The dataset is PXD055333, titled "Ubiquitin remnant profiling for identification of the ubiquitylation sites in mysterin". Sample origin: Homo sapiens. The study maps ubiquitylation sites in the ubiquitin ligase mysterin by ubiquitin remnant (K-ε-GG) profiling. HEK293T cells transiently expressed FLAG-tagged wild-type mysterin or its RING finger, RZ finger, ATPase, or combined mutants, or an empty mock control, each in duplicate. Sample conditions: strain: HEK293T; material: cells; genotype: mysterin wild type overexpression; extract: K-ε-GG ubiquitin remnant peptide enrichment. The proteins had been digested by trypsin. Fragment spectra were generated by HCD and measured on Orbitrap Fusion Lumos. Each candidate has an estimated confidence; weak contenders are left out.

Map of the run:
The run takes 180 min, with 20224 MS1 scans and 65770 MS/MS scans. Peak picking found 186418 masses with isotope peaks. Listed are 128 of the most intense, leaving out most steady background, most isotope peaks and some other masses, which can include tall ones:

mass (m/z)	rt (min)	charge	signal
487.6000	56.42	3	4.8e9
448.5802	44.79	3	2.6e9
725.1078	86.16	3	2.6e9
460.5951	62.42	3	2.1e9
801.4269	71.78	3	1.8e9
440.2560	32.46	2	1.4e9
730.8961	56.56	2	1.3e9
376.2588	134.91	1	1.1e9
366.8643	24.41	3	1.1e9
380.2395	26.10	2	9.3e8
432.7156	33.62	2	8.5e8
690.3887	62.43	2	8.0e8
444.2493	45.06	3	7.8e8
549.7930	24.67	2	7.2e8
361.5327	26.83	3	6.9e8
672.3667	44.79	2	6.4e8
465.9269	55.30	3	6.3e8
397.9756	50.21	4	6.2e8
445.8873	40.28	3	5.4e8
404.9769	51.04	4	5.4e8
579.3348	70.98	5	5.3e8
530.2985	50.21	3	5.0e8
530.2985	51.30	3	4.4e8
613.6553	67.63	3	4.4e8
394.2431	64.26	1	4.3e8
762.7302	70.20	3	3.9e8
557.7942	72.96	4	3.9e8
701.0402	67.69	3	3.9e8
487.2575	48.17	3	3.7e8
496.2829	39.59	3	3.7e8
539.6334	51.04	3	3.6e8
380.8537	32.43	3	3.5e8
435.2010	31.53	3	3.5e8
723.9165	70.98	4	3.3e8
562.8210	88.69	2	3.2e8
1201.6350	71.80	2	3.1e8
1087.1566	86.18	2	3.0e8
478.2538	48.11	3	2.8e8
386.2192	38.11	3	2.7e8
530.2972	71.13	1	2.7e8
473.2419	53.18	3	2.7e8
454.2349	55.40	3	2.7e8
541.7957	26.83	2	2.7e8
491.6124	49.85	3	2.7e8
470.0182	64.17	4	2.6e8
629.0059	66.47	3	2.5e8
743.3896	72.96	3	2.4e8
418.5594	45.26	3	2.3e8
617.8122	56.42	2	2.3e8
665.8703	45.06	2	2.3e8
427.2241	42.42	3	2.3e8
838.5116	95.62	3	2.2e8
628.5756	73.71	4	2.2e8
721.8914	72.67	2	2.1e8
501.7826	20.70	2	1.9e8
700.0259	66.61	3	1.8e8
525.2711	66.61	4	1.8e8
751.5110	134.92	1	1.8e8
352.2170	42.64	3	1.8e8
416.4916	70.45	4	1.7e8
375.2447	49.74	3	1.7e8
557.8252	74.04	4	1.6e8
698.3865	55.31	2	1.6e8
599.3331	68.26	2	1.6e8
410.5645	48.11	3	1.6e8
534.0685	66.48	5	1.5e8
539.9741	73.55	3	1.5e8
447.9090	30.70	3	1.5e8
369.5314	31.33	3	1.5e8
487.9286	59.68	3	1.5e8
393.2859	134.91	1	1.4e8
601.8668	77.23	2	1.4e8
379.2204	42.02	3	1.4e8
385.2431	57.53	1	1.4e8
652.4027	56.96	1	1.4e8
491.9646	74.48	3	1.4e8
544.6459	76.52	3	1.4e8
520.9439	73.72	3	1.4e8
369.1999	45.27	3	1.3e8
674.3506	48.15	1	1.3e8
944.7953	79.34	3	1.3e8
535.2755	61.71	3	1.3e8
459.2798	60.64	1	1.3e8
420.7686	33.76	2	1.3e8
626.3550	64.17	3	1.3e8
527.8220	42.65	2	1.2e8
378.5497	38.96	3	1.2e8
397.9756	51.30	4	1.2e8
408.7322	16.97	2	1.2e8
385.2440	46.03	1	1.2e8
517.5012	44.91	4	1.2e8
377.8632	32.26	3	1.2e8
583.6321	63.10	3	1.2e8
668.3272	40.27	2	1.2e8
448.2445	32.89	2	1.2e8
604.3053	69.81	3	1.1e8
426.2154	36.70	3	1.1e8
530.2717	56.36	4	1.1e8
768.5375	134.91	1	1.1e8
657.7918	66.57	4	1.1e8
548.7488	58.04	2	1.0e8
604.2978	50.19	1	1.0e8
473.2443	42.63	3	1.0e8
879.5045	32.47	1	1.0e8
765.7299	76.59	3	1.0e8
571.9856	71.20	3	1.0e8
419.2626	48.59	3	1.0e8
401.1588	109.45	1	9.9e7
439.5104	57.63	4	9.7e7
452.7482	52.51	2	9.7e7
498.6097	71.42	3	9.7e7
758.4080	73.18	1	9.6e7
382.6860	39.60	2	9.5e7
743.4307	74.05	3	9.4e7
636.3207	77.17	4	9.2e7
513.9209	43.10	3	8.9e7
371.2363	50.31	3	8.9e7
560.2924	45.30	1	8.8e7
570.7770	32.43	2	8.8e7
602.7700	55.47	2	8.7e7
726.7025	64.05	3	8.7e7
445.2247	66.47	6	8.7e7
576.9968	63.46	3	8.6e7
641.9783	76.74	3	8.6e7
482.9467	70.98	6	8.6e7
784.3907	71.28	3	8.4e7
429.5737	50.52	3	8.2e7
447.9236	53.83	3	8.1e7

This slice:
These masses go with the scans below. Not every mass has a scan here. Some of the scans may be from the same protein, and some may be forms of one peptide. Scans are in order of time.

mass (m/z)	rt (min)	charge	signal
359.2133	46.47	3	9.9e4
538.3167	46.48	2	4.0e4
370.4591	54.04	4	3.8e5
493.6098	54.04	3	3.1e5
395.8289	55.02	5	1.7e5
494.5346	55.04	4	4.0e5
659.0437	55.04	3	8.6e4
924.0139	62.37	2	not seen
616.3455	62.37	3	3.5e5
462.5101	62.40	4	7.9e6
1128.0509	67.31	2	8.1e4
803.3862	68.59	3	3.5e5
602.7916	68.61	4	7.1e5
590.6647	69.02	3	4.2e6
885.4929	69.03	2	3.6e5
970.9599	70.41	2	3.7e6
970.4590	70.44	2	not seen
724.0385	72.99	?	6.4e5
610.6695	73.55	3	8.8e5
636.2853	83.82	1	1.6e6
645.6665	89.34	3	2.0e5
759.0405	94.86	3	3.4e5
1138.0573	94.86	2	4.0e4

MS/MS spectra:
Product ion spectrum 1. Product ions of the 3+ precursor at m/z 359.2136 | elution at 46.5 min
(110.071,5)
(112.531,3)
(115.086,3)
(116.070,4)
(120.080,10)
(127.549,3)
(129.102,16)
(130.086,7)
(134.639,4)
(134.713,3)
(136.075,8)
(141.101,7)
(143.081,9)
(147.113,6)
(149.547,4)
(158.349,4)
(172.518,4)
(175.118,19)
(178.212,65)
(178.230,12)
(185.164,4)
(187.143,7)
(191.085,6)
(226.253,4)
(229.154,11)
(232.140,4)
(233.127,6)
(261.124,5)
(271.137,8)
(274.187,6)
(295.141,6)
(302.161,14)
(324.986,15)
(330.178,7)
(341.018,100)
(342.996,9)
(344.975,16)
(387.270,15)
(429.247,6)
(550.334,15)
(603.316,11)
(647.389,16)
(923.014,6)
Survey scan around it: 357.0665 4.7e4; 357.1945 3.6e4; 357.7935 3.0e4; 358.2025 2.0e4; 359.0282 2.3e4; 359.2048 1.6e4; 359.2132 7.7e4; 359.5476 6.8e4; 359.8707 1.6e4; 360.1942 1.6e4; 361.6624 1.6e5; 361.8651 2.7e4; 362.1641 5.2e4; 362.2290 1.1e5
Peak labels: 175.118: y1 | 274.187: y2 | 387.270: y3 | 550.334: y4 | 647.389: y5 | 330.178: b2 | 429.247: b3 | 136.075: immonium Y
Peptide call: SK(+114.04)VPYIVR (firm)

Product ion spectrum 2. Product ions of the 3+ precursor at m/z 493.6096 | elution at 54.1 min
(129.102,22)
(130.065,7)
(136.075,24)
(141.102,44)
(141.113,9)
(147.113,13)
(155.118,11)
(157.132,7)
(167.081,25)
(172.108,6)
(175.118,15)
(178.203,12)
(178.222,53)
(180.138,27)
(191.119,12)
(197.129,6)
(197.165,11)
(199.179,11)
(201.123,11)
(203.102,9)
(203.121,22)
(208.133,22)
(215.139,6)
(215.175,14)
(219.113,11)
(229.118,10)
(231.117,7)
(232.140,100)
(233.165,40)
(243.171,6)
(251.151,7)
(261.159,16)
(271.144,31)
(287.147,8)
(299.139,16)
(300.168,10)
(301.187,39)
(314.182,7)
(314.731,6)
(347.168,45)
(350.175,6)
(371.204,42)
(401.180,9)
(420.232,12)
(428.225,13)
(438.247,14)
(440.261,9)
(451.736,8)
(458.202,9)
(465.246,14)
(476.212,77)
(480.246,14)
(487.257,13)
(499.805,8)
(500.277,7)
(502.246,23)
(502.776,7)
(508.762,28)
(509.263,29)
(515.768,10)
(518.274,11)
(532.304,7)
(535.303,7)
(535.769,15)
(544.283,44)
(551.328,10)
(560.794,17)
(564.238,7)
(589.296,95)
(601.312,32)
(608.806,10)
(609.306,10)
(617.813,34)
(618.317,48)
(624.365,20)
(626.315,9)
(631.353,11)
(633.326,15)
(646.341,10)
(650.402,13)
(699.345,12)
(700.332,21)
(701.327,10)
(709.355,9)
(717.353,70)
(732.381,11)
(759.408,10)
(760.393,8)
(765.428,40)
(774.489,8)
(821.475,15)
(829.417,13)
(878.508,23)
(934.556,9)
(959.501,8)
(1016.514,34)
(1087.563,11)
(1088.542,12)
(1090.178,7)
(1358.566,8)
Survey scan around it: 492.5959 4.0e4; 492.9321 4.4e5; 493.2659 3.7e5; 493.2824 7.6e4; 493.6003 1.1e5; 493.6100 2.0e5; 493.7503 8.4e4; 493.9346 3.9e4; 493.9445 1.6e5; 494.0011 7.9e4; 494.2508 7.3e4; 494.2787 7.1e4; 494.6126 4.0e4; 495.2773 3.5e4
Peak labels: 147.113: y1 | 301.187: y3 | 438.247: y4 | 551.328: y5 | 650.402: y6 | 765.428: y7 | 878.508: y8 | 371.204: b2 | 502.246: b3 | 601.312: b4 | 829.417: b6 | 129.102: y1-H2O | 420.232: y4-H2O
Peptide call: K(+114.04)QMVIDVLHPGK (good)

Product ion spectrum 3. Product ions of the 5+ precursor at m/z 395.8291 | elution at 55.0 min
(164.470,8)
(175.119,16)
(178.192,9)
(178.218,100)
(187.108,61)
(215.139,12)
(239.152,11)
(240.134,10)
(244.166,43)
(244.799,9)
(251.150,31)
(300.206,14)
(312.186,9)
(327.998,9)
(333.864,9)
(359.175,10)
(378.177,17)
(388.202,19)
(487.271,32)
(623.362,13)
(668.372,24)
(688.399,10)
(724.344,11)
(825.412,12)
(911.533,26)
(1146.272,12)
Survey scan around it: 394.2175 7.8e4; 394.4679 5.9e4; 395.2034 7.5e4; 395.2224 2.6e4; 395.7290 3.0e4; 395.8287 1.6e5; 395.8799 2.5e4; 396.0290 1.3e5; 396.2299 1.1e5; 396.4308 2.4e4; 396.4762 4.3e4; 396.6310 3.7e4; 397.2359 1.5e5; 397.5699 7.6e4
Peak labels: 244.166: y2 | 911.533: y8 | 388.202: b3 | 487.271: b4 | 239.152: b2-H2O | 240.134: b2-NH3 | 359.175: int. QMV | 668.372: int. PGK(+114.04)ATV
Peptide call: KQMVIDVLHPGK(+114.04)ATVPK (good)

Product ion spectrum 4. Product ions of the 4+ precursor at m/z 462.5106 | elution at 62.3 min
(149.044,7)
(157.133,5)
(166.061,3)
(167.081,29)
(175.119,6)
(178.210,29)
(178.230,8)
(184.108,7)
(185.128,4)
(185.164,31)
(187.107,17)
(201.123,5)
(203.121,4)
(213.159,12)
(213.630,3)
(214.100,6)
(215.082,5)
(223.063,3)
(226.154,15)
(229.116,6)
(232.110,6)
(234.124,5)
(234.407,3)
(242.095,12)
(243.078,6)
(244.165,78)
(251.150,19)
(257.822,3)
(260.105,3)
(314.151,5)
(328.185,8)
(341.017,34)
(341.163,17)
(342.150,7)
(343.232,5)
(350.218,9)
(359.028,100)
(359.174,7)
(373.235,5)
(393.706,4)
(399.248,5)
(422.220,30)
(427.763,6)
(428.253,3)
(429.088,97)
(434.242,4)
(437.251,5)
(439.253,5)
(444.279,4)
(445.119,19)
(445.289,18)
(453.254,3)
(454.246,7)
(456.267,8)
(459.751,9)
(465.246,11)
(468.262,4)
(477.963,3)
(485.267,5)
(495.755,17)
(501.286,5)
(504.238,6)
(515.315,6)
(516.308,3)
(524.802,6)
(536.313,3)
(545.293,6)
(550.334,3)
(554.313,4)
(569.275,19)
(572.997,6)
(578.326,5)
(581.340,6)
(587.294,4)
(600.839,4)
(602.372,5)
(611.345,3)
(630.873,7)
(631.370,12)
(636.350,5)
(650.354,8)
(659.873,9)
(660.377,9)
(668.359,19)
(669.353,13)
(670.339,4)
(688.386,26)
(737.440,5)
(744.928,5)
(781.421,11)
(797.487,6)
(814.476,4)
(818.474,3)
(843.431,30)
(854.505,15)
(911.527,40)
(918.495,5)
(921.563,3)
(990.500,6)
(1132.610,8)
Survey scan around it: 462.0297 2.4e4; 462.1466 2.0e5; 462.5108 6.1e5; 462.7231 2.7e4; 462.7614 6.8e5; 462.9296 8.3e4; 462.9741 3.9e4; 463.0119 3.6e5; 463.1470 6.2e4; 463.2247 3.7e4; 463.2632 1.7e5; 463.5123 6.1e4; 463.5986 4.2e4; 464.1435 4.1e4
Compared with scan 3, this peptide measures about 128.10 Da lighter. Shared peaks include scan 3's y2 and y8. Shifted by that mass: that scan's b3 to 260.105 (b2 here), b4 to 359.174 (b3 here).
Peak labels: 244.165: y2 | 343.232: y3 | 444.279: y4 | 515.315: y5 | 814.476: y7 | 911.527: y8 | 456.267: y8++ | 524.802: y9++ | 581.340: y10++ | 630.873: y11++ | 688.386: y12++ | 744.928: y13++ | 260.105: b2 | 359.174: b3 | 226.154: y2-H2O | 242.095: b2-H2O | 243.078: b2-NH3 | 341.163: b3-H2O | 342.150: b3-NH3 | 454.246: b4-H2O | 569.275: b5-H2O | 781.421: b7-H2O | 232.110: a2 | 328.185: int. VID | 350.218: int. VLH | 465.246: int. DVLH
Peptide call: QMVIDVLHPGK(+114.04)ATVPK (firm)

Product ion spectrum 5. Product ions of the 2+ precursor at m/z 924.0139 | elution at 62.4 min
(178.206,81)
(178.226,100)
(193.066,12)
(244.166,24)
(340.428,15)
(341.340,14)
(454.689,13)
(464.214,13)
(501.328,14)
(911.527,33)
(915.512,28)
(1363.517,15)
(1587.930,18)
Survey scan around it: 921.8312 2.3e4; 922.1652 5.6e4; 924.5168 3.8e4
Peak labels: 244.166: y2 | 911.527: y8 | 1587.930: y14 | 915.512: precursor-NH3++
Peptide call: QMVIDVLHPGK(+114.04)ATVPK (tentative)

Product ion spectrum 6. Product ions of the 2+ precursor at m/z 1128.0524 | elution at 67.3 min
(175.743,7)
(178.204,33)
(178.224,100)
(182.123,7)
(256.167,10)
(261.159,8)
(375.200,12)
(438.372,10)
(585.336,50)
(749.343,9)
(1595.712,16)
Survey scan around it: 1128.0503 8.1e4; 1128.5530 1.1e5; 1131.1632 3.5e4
Peak labels: 261.159: y2 | 375.200: y3 | 585.336: y5 | 256.167: b3
Peptide call: IAAYLQSDQFC(+57.02)K(+114.04)MPINNK (good)

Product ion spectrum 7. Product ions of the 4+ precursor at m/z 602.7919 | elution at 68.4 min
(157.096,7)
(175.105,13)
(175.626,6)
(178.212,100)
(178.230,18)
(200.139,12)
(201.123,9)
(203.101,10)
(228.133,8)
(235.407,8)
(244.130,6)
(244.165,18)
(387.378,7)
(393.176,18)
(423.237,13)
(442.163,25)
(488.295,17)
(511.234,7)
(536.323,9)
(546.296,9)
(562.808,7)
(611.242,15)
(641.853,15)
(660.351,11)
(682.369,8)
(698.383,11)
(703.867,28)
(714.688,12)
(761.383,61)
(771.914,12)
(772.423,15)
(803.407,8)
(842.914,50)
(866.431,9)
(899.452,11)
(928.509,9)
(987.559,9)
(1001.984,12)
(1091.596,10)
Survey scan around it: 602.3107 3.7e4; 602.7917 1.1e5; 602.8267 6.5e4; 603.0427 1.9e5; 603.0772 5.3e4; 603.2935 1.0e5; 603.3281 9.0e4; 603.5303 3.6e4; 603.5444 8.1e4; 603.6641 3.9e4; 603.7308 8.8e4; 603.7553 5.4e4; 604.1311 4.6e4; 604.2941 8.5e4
Peak labels: 244.165: y2 | 244.130: y4++ | 928.509: y7 | 1091.596: y8 | 546.296: y8++ | 660.351: y10++ | 703.867: y11++ | 761.383: y12++ | 842.914: y13++ | 899.452: y14++ | 203.101: b2 | 611.242: b6 | 175.105: a2
Peptide call: TTGFGM(+15.99)IYDSLDYAK(+114.04)KNEPK (tentative) / TTGFGM(+15.99)IYDSLDYAKK(+114.04)NEPK (tentative)

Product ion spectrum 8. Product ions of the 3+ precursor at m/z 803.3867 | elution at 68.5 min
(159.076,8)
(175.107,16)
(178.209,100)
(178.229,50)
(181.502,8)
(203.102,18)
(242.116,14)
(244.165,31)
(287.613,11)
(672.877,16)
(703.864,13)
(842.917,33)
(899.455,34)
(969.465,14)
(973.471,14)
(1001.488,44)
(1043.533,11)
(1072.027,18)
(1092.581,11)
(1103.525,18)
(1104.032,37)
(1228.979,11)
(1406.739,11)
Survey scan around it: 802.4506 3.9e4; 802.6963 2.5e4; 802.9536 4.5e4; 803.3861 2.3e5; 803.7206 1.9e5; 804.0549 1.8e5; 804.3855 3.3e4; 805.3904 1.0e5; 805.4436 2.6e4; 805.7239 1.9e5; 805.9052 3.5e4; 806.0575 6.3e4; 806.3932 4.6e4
Peak labels: 244.165: y2 | 1406.739: y11 | 703.864: y11++ | 842.917: y13++ | 899.455: y14++ | 1001.488: y16++ | 1103.525: y18++ | 203.102: b2 | 242.116: b3-H2O | 175.107: a2 | 159.076: int. TG | 1104.032: y18++ iso1
Peptide call: TTGFGM(+15.99)IYDSLDYAK(+114.04)KNEPK (tentative) / TTGFGM(+15.99)IYDSLDYAKK(+114.04)NEPK (tentative)

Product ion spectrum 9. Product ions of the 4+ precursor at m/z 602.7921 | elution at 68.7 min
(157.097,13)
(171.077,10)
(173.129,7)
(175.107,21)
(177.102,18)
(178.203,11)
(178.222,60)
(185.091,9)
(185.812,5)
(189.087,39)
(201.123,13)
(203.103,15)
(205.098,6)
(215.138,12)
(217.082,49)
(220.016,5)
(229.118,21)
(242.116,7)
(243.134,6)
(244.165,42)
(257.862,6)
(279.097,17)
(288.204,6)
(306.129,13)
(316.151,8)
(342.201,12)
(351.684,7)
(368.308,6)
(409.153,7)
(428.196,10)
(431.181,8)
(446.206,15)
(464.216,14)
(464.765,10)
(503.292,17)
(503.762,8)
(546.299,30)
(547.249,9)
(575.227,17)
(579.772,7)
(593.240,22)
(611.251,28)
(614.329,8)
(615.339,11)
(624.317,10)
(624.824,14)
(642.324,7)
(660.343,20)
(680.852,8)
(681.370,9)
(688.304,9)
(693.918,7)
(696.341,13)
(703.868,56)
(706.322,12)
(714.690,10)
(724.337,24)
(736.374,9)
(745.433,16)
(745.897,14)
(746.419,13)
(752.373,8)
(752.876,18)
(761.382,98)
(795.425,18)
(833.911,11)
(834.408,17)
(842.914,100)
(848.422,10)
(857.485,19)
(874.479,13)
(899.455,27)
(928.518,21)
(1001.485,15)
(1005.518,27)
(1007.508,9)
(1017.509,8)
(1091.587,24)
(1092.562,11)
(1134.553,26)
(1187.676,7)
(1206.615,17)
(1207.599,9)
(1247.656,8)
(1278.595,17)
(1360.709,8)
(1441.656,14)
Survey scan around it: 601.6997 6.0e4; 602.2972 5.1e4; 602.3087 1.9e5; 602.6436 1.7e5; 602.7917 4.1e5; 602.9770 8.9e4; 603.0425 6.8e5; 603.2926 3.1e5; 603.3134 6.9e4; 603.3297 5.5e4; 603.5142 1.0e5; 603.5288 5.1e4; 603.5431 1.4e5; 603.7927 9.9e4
Peak labels: 244.165: y2 | 857.485: y6 | 928.518: y7 | 464.765: y7++ | 1091.587: y8 | 546.299: y8++ | 1206.615: y9 | 703.868: y11++ | 761.382: y12++ | 842.914: y13++ | 899.455: y14++ | 1001.485: y16++ | 203.103: b2 | 464.216: b5 | 611.251: b6 | 724.337: b7 | 752.373: y12-H2O++ | 752.876: y12-NH3++ | 833.911: y13-H2O++ | 834.408: y13-NH3++ | 185.091: b2-H2O | 242.116: b3-H2O | 446.206: b5-H2O | 547.249: b6-CH4SO | 593.240: b6-H2O | 706.322: b7-H2O | 175.107: a2 | 696.341: a7 | 173.129: int. SL-CO | 177.102: int. GF-CO | 201.123: int. SL | 205.098: int. GF | 229.118: int. LD | 279.097: int. YD | 316.151: int. DSL | 409.153: int. GFGM(+15.99) | 431.181: int. DSLD | 614.329: int. K(+114.04)KNE
Peptide call: TTGFGM(+15.99)IYDSLDYAK(+114.04)KNEPK (good) / TTGFGM(+15.99)IYDSLDYAKK(+114.04)NEPK (speculative)

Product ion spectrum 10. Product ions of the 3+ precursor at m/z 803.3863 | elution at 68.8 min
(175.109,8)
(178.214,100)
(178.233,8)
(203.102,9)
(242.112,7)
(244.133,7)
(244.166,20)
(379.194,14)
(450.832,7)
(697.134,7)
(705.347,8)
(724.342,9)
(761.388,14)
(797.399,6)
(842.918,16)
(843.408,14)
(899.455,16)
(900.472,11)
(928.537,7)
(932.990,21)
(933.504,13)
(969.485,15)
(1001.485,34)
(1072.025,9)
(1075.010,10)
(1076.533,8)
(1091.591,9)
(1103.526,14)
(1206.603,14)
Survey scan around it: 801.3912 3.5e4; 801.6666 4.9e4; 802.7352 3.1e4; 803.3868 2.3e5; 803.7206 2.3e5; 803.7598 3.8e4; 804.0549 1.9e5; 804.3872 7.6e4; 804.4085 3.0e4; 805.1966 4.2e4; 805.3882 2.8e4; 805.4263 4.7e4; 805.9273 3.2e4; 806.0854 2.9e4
The same neutral mass as scan 9, in a different charge state and at about the same time. The peaks in common include that scan's y2, y7, y8, y9, y12++, y13++, y14++ and y16++.
Peak labels: 244.166: y2 | 244.133: y4++ | 928.537: y7 | 1091.591: y8 | 1206.603: y9 | 761.388: y12++ | 842.918: y13++ | 899.455: y14++ | 1001.485: y16++ | 1075.010: y17++ | 1103.526: y18++ | 203.102: b2 | 724.342: b7 | 969.485: y16-CH4SO++ | 242.112: b3-H2O | 175.109: a2
Peptide call: TTGFGM(+15.99)IYDSLDYAK(+114.04)KNEPK (tentative) / TTGFGM(+15.99)IYDSLDYAKK(+114.04)NEPK (tentative)

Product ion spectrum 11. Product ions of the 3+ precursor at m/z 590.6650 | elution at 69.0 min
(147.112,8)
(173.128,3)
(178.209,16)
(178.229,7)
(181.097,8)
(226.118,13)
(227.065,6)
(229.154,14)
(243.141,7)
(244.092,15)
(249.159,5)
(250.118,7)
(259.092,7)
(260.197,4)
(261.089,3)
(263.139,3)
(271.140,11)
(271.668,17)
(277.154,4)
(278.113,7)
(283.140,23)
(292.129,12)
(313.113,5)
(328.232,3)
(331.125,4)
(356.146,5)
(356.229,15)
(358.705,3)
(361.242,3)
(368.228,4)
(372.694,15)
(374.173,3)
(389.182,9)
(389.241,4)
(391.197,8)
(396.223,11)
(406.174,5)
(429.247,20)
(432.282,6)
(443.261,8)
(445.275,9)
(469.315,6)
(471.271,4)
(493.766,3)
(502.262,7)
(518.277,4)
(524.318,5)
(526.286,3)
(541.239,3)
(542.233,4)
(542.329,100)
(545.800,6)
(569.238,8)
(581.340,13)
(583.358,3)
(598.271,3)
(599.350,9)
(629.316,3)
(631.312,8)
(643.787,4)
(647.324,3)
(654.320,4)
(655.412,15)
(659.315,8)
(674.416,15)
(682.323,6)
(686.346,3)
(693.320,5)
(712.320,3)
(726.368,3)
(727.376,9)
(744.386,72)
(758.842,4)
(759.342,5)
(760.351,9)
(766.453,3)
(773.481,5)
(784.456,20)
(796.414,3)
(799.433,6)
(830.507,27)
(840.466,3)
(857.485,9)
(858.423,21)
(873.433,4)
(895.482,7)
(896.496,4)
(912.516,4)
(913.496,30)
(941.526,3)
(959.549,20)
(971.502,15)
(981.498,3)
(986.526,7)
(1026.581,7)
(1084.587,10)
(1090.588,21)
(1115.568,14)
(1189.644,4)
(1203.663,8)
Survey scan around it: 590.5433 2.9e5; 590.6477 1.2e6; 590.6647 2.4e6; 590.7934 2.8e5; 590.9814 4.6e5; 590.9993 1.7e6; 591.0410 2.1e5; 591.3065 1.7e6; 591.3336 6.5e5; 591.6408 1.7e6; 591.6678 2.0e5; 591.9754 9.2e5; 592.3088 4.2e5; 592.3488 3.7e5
Peak labels: 147.112: y1 | 260.197: y2 | 445.275: y4 | 542.329: y5 | 271.668: y5++ | 655.412: y6 | 784.456: y7 | 913.496: y8 | 1026.581: y9 | 1189.644: y10 | 356.229: b2 | 581.340: b4 | 857.485: b6 | 429.247: b6++ | 986.526: b7 | 493.766: b7++ | 1115.568: b8 | 895.482: y8-H2O | 727.376: b5-NH3 | 840.466: b6-NH3 | 328.232: a2 | 283.140: int. PGQ | 389.182: int. PQY | 396.223: int. LPGQ | 502.262: int. PQYL | 760.351: int. PQYLEE
Peptide call: LK(+114.04)PQYLEELPGQLK (firm)

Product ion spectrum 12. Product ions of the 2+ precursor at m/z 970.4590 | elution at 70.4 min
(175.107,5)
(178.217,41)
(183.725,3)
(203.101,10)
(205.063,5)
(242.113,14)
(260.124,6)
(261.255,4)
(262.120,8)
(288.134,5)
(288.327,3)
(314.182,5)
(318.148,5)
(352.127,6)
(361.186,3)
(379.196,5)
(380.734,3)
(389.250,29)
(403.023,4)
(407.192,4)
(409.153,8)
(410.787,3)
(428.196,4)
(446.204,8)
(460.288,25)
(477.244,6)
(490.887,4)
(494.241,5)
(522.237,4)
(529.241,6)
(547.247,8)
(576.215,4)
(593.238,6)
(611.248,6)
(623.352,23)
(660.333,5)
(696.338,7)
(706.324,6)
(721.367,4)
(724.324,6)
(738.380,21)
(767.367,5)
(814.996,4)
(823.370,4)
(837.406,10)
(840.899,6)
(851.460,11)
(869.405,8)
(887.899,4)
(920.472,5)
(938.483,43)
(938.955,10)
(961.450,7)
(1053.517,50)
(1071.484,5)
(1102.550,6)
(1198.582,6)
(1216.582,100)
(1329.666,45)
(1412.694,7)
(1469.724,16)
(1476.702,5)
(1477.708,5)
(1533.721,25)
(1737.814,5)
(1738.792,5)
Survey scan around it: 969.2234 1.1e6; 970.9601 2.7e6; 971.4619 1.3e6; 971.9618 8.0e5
Against scan 9, the neutral mass is about 468.24 Da lighter. Recurring here: scan 9's b2, b6 and b7. Shifted by that mass, divided by the ion's charge: that scan's y6 to 389.250 (y2 here), y7 to 460.288 (y3 here), y8 to 623.352 (y4 here), y9 to 738.380 (y5 here), y16++ to 767.367 (y12++ here).
Peak labels: 389.250: y2 | 460.288: y3 | 623.352: y4 | 738.380: y5 | 851.460: y6 | 938.483: y7 | 1053.517: y8 | 1216.582: y9 | 1329.666: y10 | 1476.702: y11 | 1533.721: y12 | 767.367: y12++ | 840.899: y13++ | 1737.814: y14 | 869.405: y14++ | 203.101: b2 | 260.124: b3 | 407.192: b4 | 611.248: b6 | 724.324: b7 | 920.472: y7-H2O | 1198.582: y9-H2O | 1412.694: y11-CH4SO | 1469.724: y12-CH4SO | 837.406: y14-CH4SO++ | 242.113: b3-H2O | 446.204: b5-H2O | 547.247: b6-CH4SO | 593.238: b6-H2O | 660.333: b7-CH4SO | 706.324: b7-H2O | 175.107: a2 | 379.196: a4 | 696.338: a7 | 961.450: precursor-H2O++ | 205.063: int. GM(+15.99) | 262.120: int. GFG | 314.182: int. AK(+114.04) | 318.148: int. GM(+15.99)I | 409.153: int. GFGM(+15.99) | 477.244: int. YAK(+114.04) | 1477.708: y11 iso1
Peptide call: TTGFGM(+15.99)IYDSLDYAK(+114.04)K (firm)

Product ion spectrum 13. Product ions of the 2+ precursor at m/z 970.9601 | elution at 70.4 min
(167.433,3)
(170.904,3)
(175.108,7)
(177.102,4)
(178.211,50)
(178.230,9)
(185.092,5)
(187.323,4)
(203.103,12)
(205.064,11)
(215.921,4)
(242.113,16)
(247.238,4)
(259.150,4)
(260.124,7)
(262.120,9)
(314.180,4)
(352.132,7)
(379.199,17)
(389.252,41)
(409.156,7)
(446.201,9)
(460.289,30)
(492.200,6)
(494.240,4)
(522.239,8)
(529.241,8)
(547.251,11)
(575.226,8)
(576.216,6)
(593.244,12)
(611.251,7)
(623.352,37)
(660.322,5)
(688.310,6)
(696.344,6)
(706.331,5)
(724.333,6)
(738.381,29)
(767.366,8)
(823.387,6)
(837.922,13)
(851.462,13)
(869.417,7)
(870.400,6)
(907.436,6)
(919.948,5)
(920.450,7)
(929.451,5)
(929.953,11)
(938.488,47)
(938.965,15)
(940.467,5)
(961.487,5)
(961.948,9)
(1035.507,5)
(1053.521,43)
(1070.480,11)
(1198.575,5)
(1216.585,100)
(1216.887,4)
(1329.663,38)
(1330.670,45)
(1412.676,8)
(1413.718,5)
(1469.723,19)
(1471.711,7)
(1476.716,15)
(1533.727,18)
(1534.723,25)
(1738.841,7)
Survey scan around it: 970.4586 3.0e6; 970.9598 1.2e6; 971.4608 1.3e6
Peak labels: 389.252: y2 | 460.289: y3 | 623.352: y4 | 738.381: y5 | 851.462: y6 | 938.488: y7 | 1053.521: y8 | 1216.585: y9 | 1329.663: y10 | 1476.716: y11 | 1533.727: y12 | 767.366: y12++ | 869.417: y14++ | 203.103: b2 | 260.124: b3 | 611.251: b6 | 724.333: b7 | 1035.507: y8-H2O | 1198.575: y9-H2O | 1469.723: y12-CH4SO | 185.092: b2-H2O | 242.113: b3-H2O | 446.201: b5-H2O | 547.251: b6-CH4SO | 593.244: b6-H2O | 175.108: a2 | 696.344: a7 | 961.948: precursor-NH3++ | 205.064: int. GM(+15.99) | 262.120: int. GFG | 314.180: int. AK(+114.04) | 352.132: int. FGM(+15.99) | 409.156: int. GFGM(+15.99) | 1330.670: y10 iso1 | 1534.723: y12 iso1
Peptide call: TTGFGM(+15.99)IYDSLDYAK(+114.04)K picked at isotope +1 (good)

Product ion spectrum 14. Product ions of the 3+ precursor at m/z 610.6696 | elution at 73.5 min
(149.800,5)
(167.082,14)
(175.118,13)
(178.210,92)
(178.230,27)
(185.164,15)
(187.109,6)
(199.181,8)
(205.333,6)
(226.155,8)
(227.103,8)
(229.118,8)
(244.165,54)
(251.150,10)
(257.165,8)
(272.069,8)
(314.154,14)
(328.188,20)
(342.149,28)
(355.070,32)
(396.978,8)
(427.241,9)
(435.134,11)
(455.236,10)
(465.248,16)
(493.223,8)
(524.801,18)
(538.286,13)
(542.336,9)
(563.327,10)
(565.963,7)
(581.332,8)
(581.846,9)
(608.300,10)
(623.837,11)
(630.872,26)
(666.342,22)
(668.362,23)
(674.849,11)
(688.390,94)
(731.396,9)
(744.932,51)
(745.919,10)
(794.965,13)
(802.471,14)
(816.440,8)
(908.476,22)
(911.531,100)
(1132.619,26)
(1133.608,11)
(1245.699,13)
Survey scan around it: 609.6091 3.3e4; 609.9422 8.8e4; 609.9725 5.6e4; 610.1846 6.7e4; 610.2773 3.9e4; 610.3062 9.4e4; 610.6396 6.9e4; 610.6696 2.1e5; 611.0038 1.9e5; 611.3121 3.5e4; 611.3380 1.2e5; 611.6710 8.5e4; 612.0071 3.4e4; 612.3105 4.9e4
Compared with scan 4, this peptide measures about 17.03 Da lighter. Shared peaks include scan 4's y2, y8, y9++, y11++, y12++ and y13++. Moved by the same mass: that scan's b3 to 342.149.
Peak labels: 244.165: y2 | 911.531: y8 | 524.801: y9++ | 630.872: y11++ | 688.390: y12++ | 744.932: y13++ | 342.149: b3 | 455.236: b4 | 226.155: y2-H2O | 314.154: a3 | 427.241: a4 | 229.118: int. ID | 251.150: int. LH | 328.188: int. VID | 465.248: int. DVLH
Peptide call: (-17.03)-QMVIDVLHPGK(+114.04)ATVPK (good) / (-17.03)-QMVIDVLHPGKATVPK(+114.04) (speculative)

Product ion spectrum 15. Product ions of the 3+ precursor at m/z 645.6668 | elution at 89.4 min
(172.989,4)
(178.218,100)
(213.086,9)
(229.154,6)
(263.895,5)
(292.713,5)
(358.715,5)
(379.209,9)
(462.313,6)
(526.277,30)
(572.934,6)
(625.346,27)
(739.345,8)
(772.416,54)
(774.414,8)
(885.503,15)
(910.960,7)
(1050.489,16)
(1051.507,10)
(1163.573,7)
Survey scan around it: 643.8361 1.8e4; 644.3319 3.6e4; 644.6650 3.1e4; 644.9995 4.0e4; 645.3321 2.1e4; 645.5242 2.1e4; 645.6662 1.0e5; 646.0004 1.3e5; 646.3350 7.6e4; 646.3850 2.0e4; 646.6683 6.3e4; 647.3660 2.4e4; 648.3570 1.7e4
Peak labels: 379.209: y3 | 526.277: y4 | 625.346: y5 | 772.416: y6 | 885.503: y7 | 739.345: b5 | 1050.489: b8 | 1163.573: b9 | 213.086: int. PD
Peptide call: MYK(+114.04)TTPDVIFVFGFR (good)

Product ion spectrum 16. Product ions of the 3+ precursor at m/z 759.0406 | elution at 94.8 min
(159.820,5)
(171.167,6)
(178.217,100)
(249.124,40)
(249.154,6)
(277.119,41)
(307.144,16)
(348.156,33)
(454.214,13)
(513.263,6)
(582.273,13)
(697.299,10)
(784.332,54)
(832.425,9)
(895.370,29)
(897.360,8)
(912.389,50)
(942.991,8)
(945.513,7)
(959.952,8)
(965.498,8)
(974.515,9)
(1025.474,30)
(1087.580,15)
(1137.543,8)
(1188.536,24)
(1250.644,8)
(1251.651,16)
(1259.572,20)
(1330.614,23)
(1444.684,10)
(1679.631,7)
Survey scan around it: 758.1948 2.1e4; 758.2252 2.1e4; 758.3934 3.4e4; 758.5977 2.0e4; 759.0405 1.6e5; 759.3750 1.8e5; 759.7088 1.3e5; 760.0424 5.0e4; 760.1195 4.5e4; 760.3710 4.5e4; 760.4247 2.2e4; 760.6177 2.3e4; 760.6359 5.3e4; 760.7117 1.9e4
Peak labels: 307.144: y2 | 454.214: y3 | 582.273: y4 | 697.299: y5 | 784.332: y6 | 912.389: y7 | 1025.474: y8 | 1188.536: y9 | 1259.572: y10 | 1330.614: y11 | 277.119: b2 | 348.156: b3 | 832.425: b6 | 945.513: b7 | 1087.580: b9 | 1250.644: b10 | 895.370: y7-NH3 | 249.124: a2
Peptide call: FEALEK(+114.04)IAAYLQSDQFC(+57.02)K (firm)

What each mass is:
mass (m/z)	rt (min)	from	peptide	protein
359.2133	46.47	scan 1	SK(+114.04)VPYIVR	BCR (or a close relative)
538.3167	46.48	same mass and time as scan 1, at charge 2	SK(+114.04)VPYIVR	BCR (or a close relative)
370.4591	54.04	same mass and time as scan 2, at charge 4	K(+114.04)QMVIDVLHPGK	RPS24
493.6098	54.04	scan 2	K(+114.04)QMVIDVLHPGK	RPS24
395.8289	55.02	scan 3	KQMVIDVLHPGK(+114.04)ATVPK	RPS24
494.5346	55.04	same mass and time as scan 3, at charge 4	KQMVIDVLHPGK(+114.04)ATVPK	RPS24
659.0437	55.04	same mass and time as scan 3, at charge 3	KQMVIDVLHPGK(+114.04)ATVPK	RPS24
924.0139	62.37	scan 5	QMVIDVLHPGK(+114.04)ATVPK (uncertain)	RPS24, if the peptide is right
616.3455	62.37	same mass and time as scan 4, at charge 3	QMVIDVLHPGK(+114.04)ATVPK	RPS24
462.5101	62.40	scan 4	QMVIDVLHPGK(+114.04)ATVPK	RPS24
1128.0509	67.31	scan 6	IAAYLQSDQFC(+57.02)K(+114.04)MPINNK	GSTM3
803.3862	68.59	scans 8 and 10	TTGFGM(+15.99)IYDSLDYAK(+114.04)KNEPK (site uncertain)	RPS24
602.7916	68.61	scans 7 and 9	TTGFGM(+15.99)IYDSLDYAK(+114.04)KNEPK (site uncertain)	RPS24
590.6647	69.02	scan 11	LK(+114.04)PQYLEELPGQLK	GSTM3
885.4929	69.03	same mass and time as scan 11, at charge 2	LK(+114.04)PQYLEELPGQLK	GSTM3
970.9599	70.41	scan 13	TTGFGM(+15.99)IYDSLDYAK(+114.04)K picked at isotope +1	RPS24
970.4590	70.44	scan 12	TTGFGM(+15.99)IYDSLDYAK(+114.04)K	RPS24
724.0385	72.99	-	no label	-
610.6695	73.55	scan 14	(-17.03)-QMVIDVLHPGK(+114.04)ATVPK (site uncertain)	RPS24
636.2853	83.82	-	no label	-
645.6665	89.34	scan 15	MYK(+114.04)TTPDVIFVFGFR	RPS24
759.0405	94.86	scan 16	FEALEK(+114.04)IAAYLQSDQFC(+57.02)K	GSTM3
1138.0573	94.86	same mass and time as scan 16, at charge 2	FEALEK(+114.04)IAAYLQSDQFC(+57.02)K	GSTM3

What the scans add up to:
- Scans 2, 3, 4, 7, 8, 9, 10, 12, 13, 14 and 15: 6 peptides of Small ribosomal subunit protein eS24 (RPS24, P62847). These scans cover residues 21-37, 47-61 and 69-88 of its 133 residues. Scan 5 may belong here too.
- Scans 6, 11 and 16: 3 peptides of Glutathione S-transferase Mu 3 (GSTM3, P21266). These scans cover residues 127-140 and 192-215 of its 225 residues.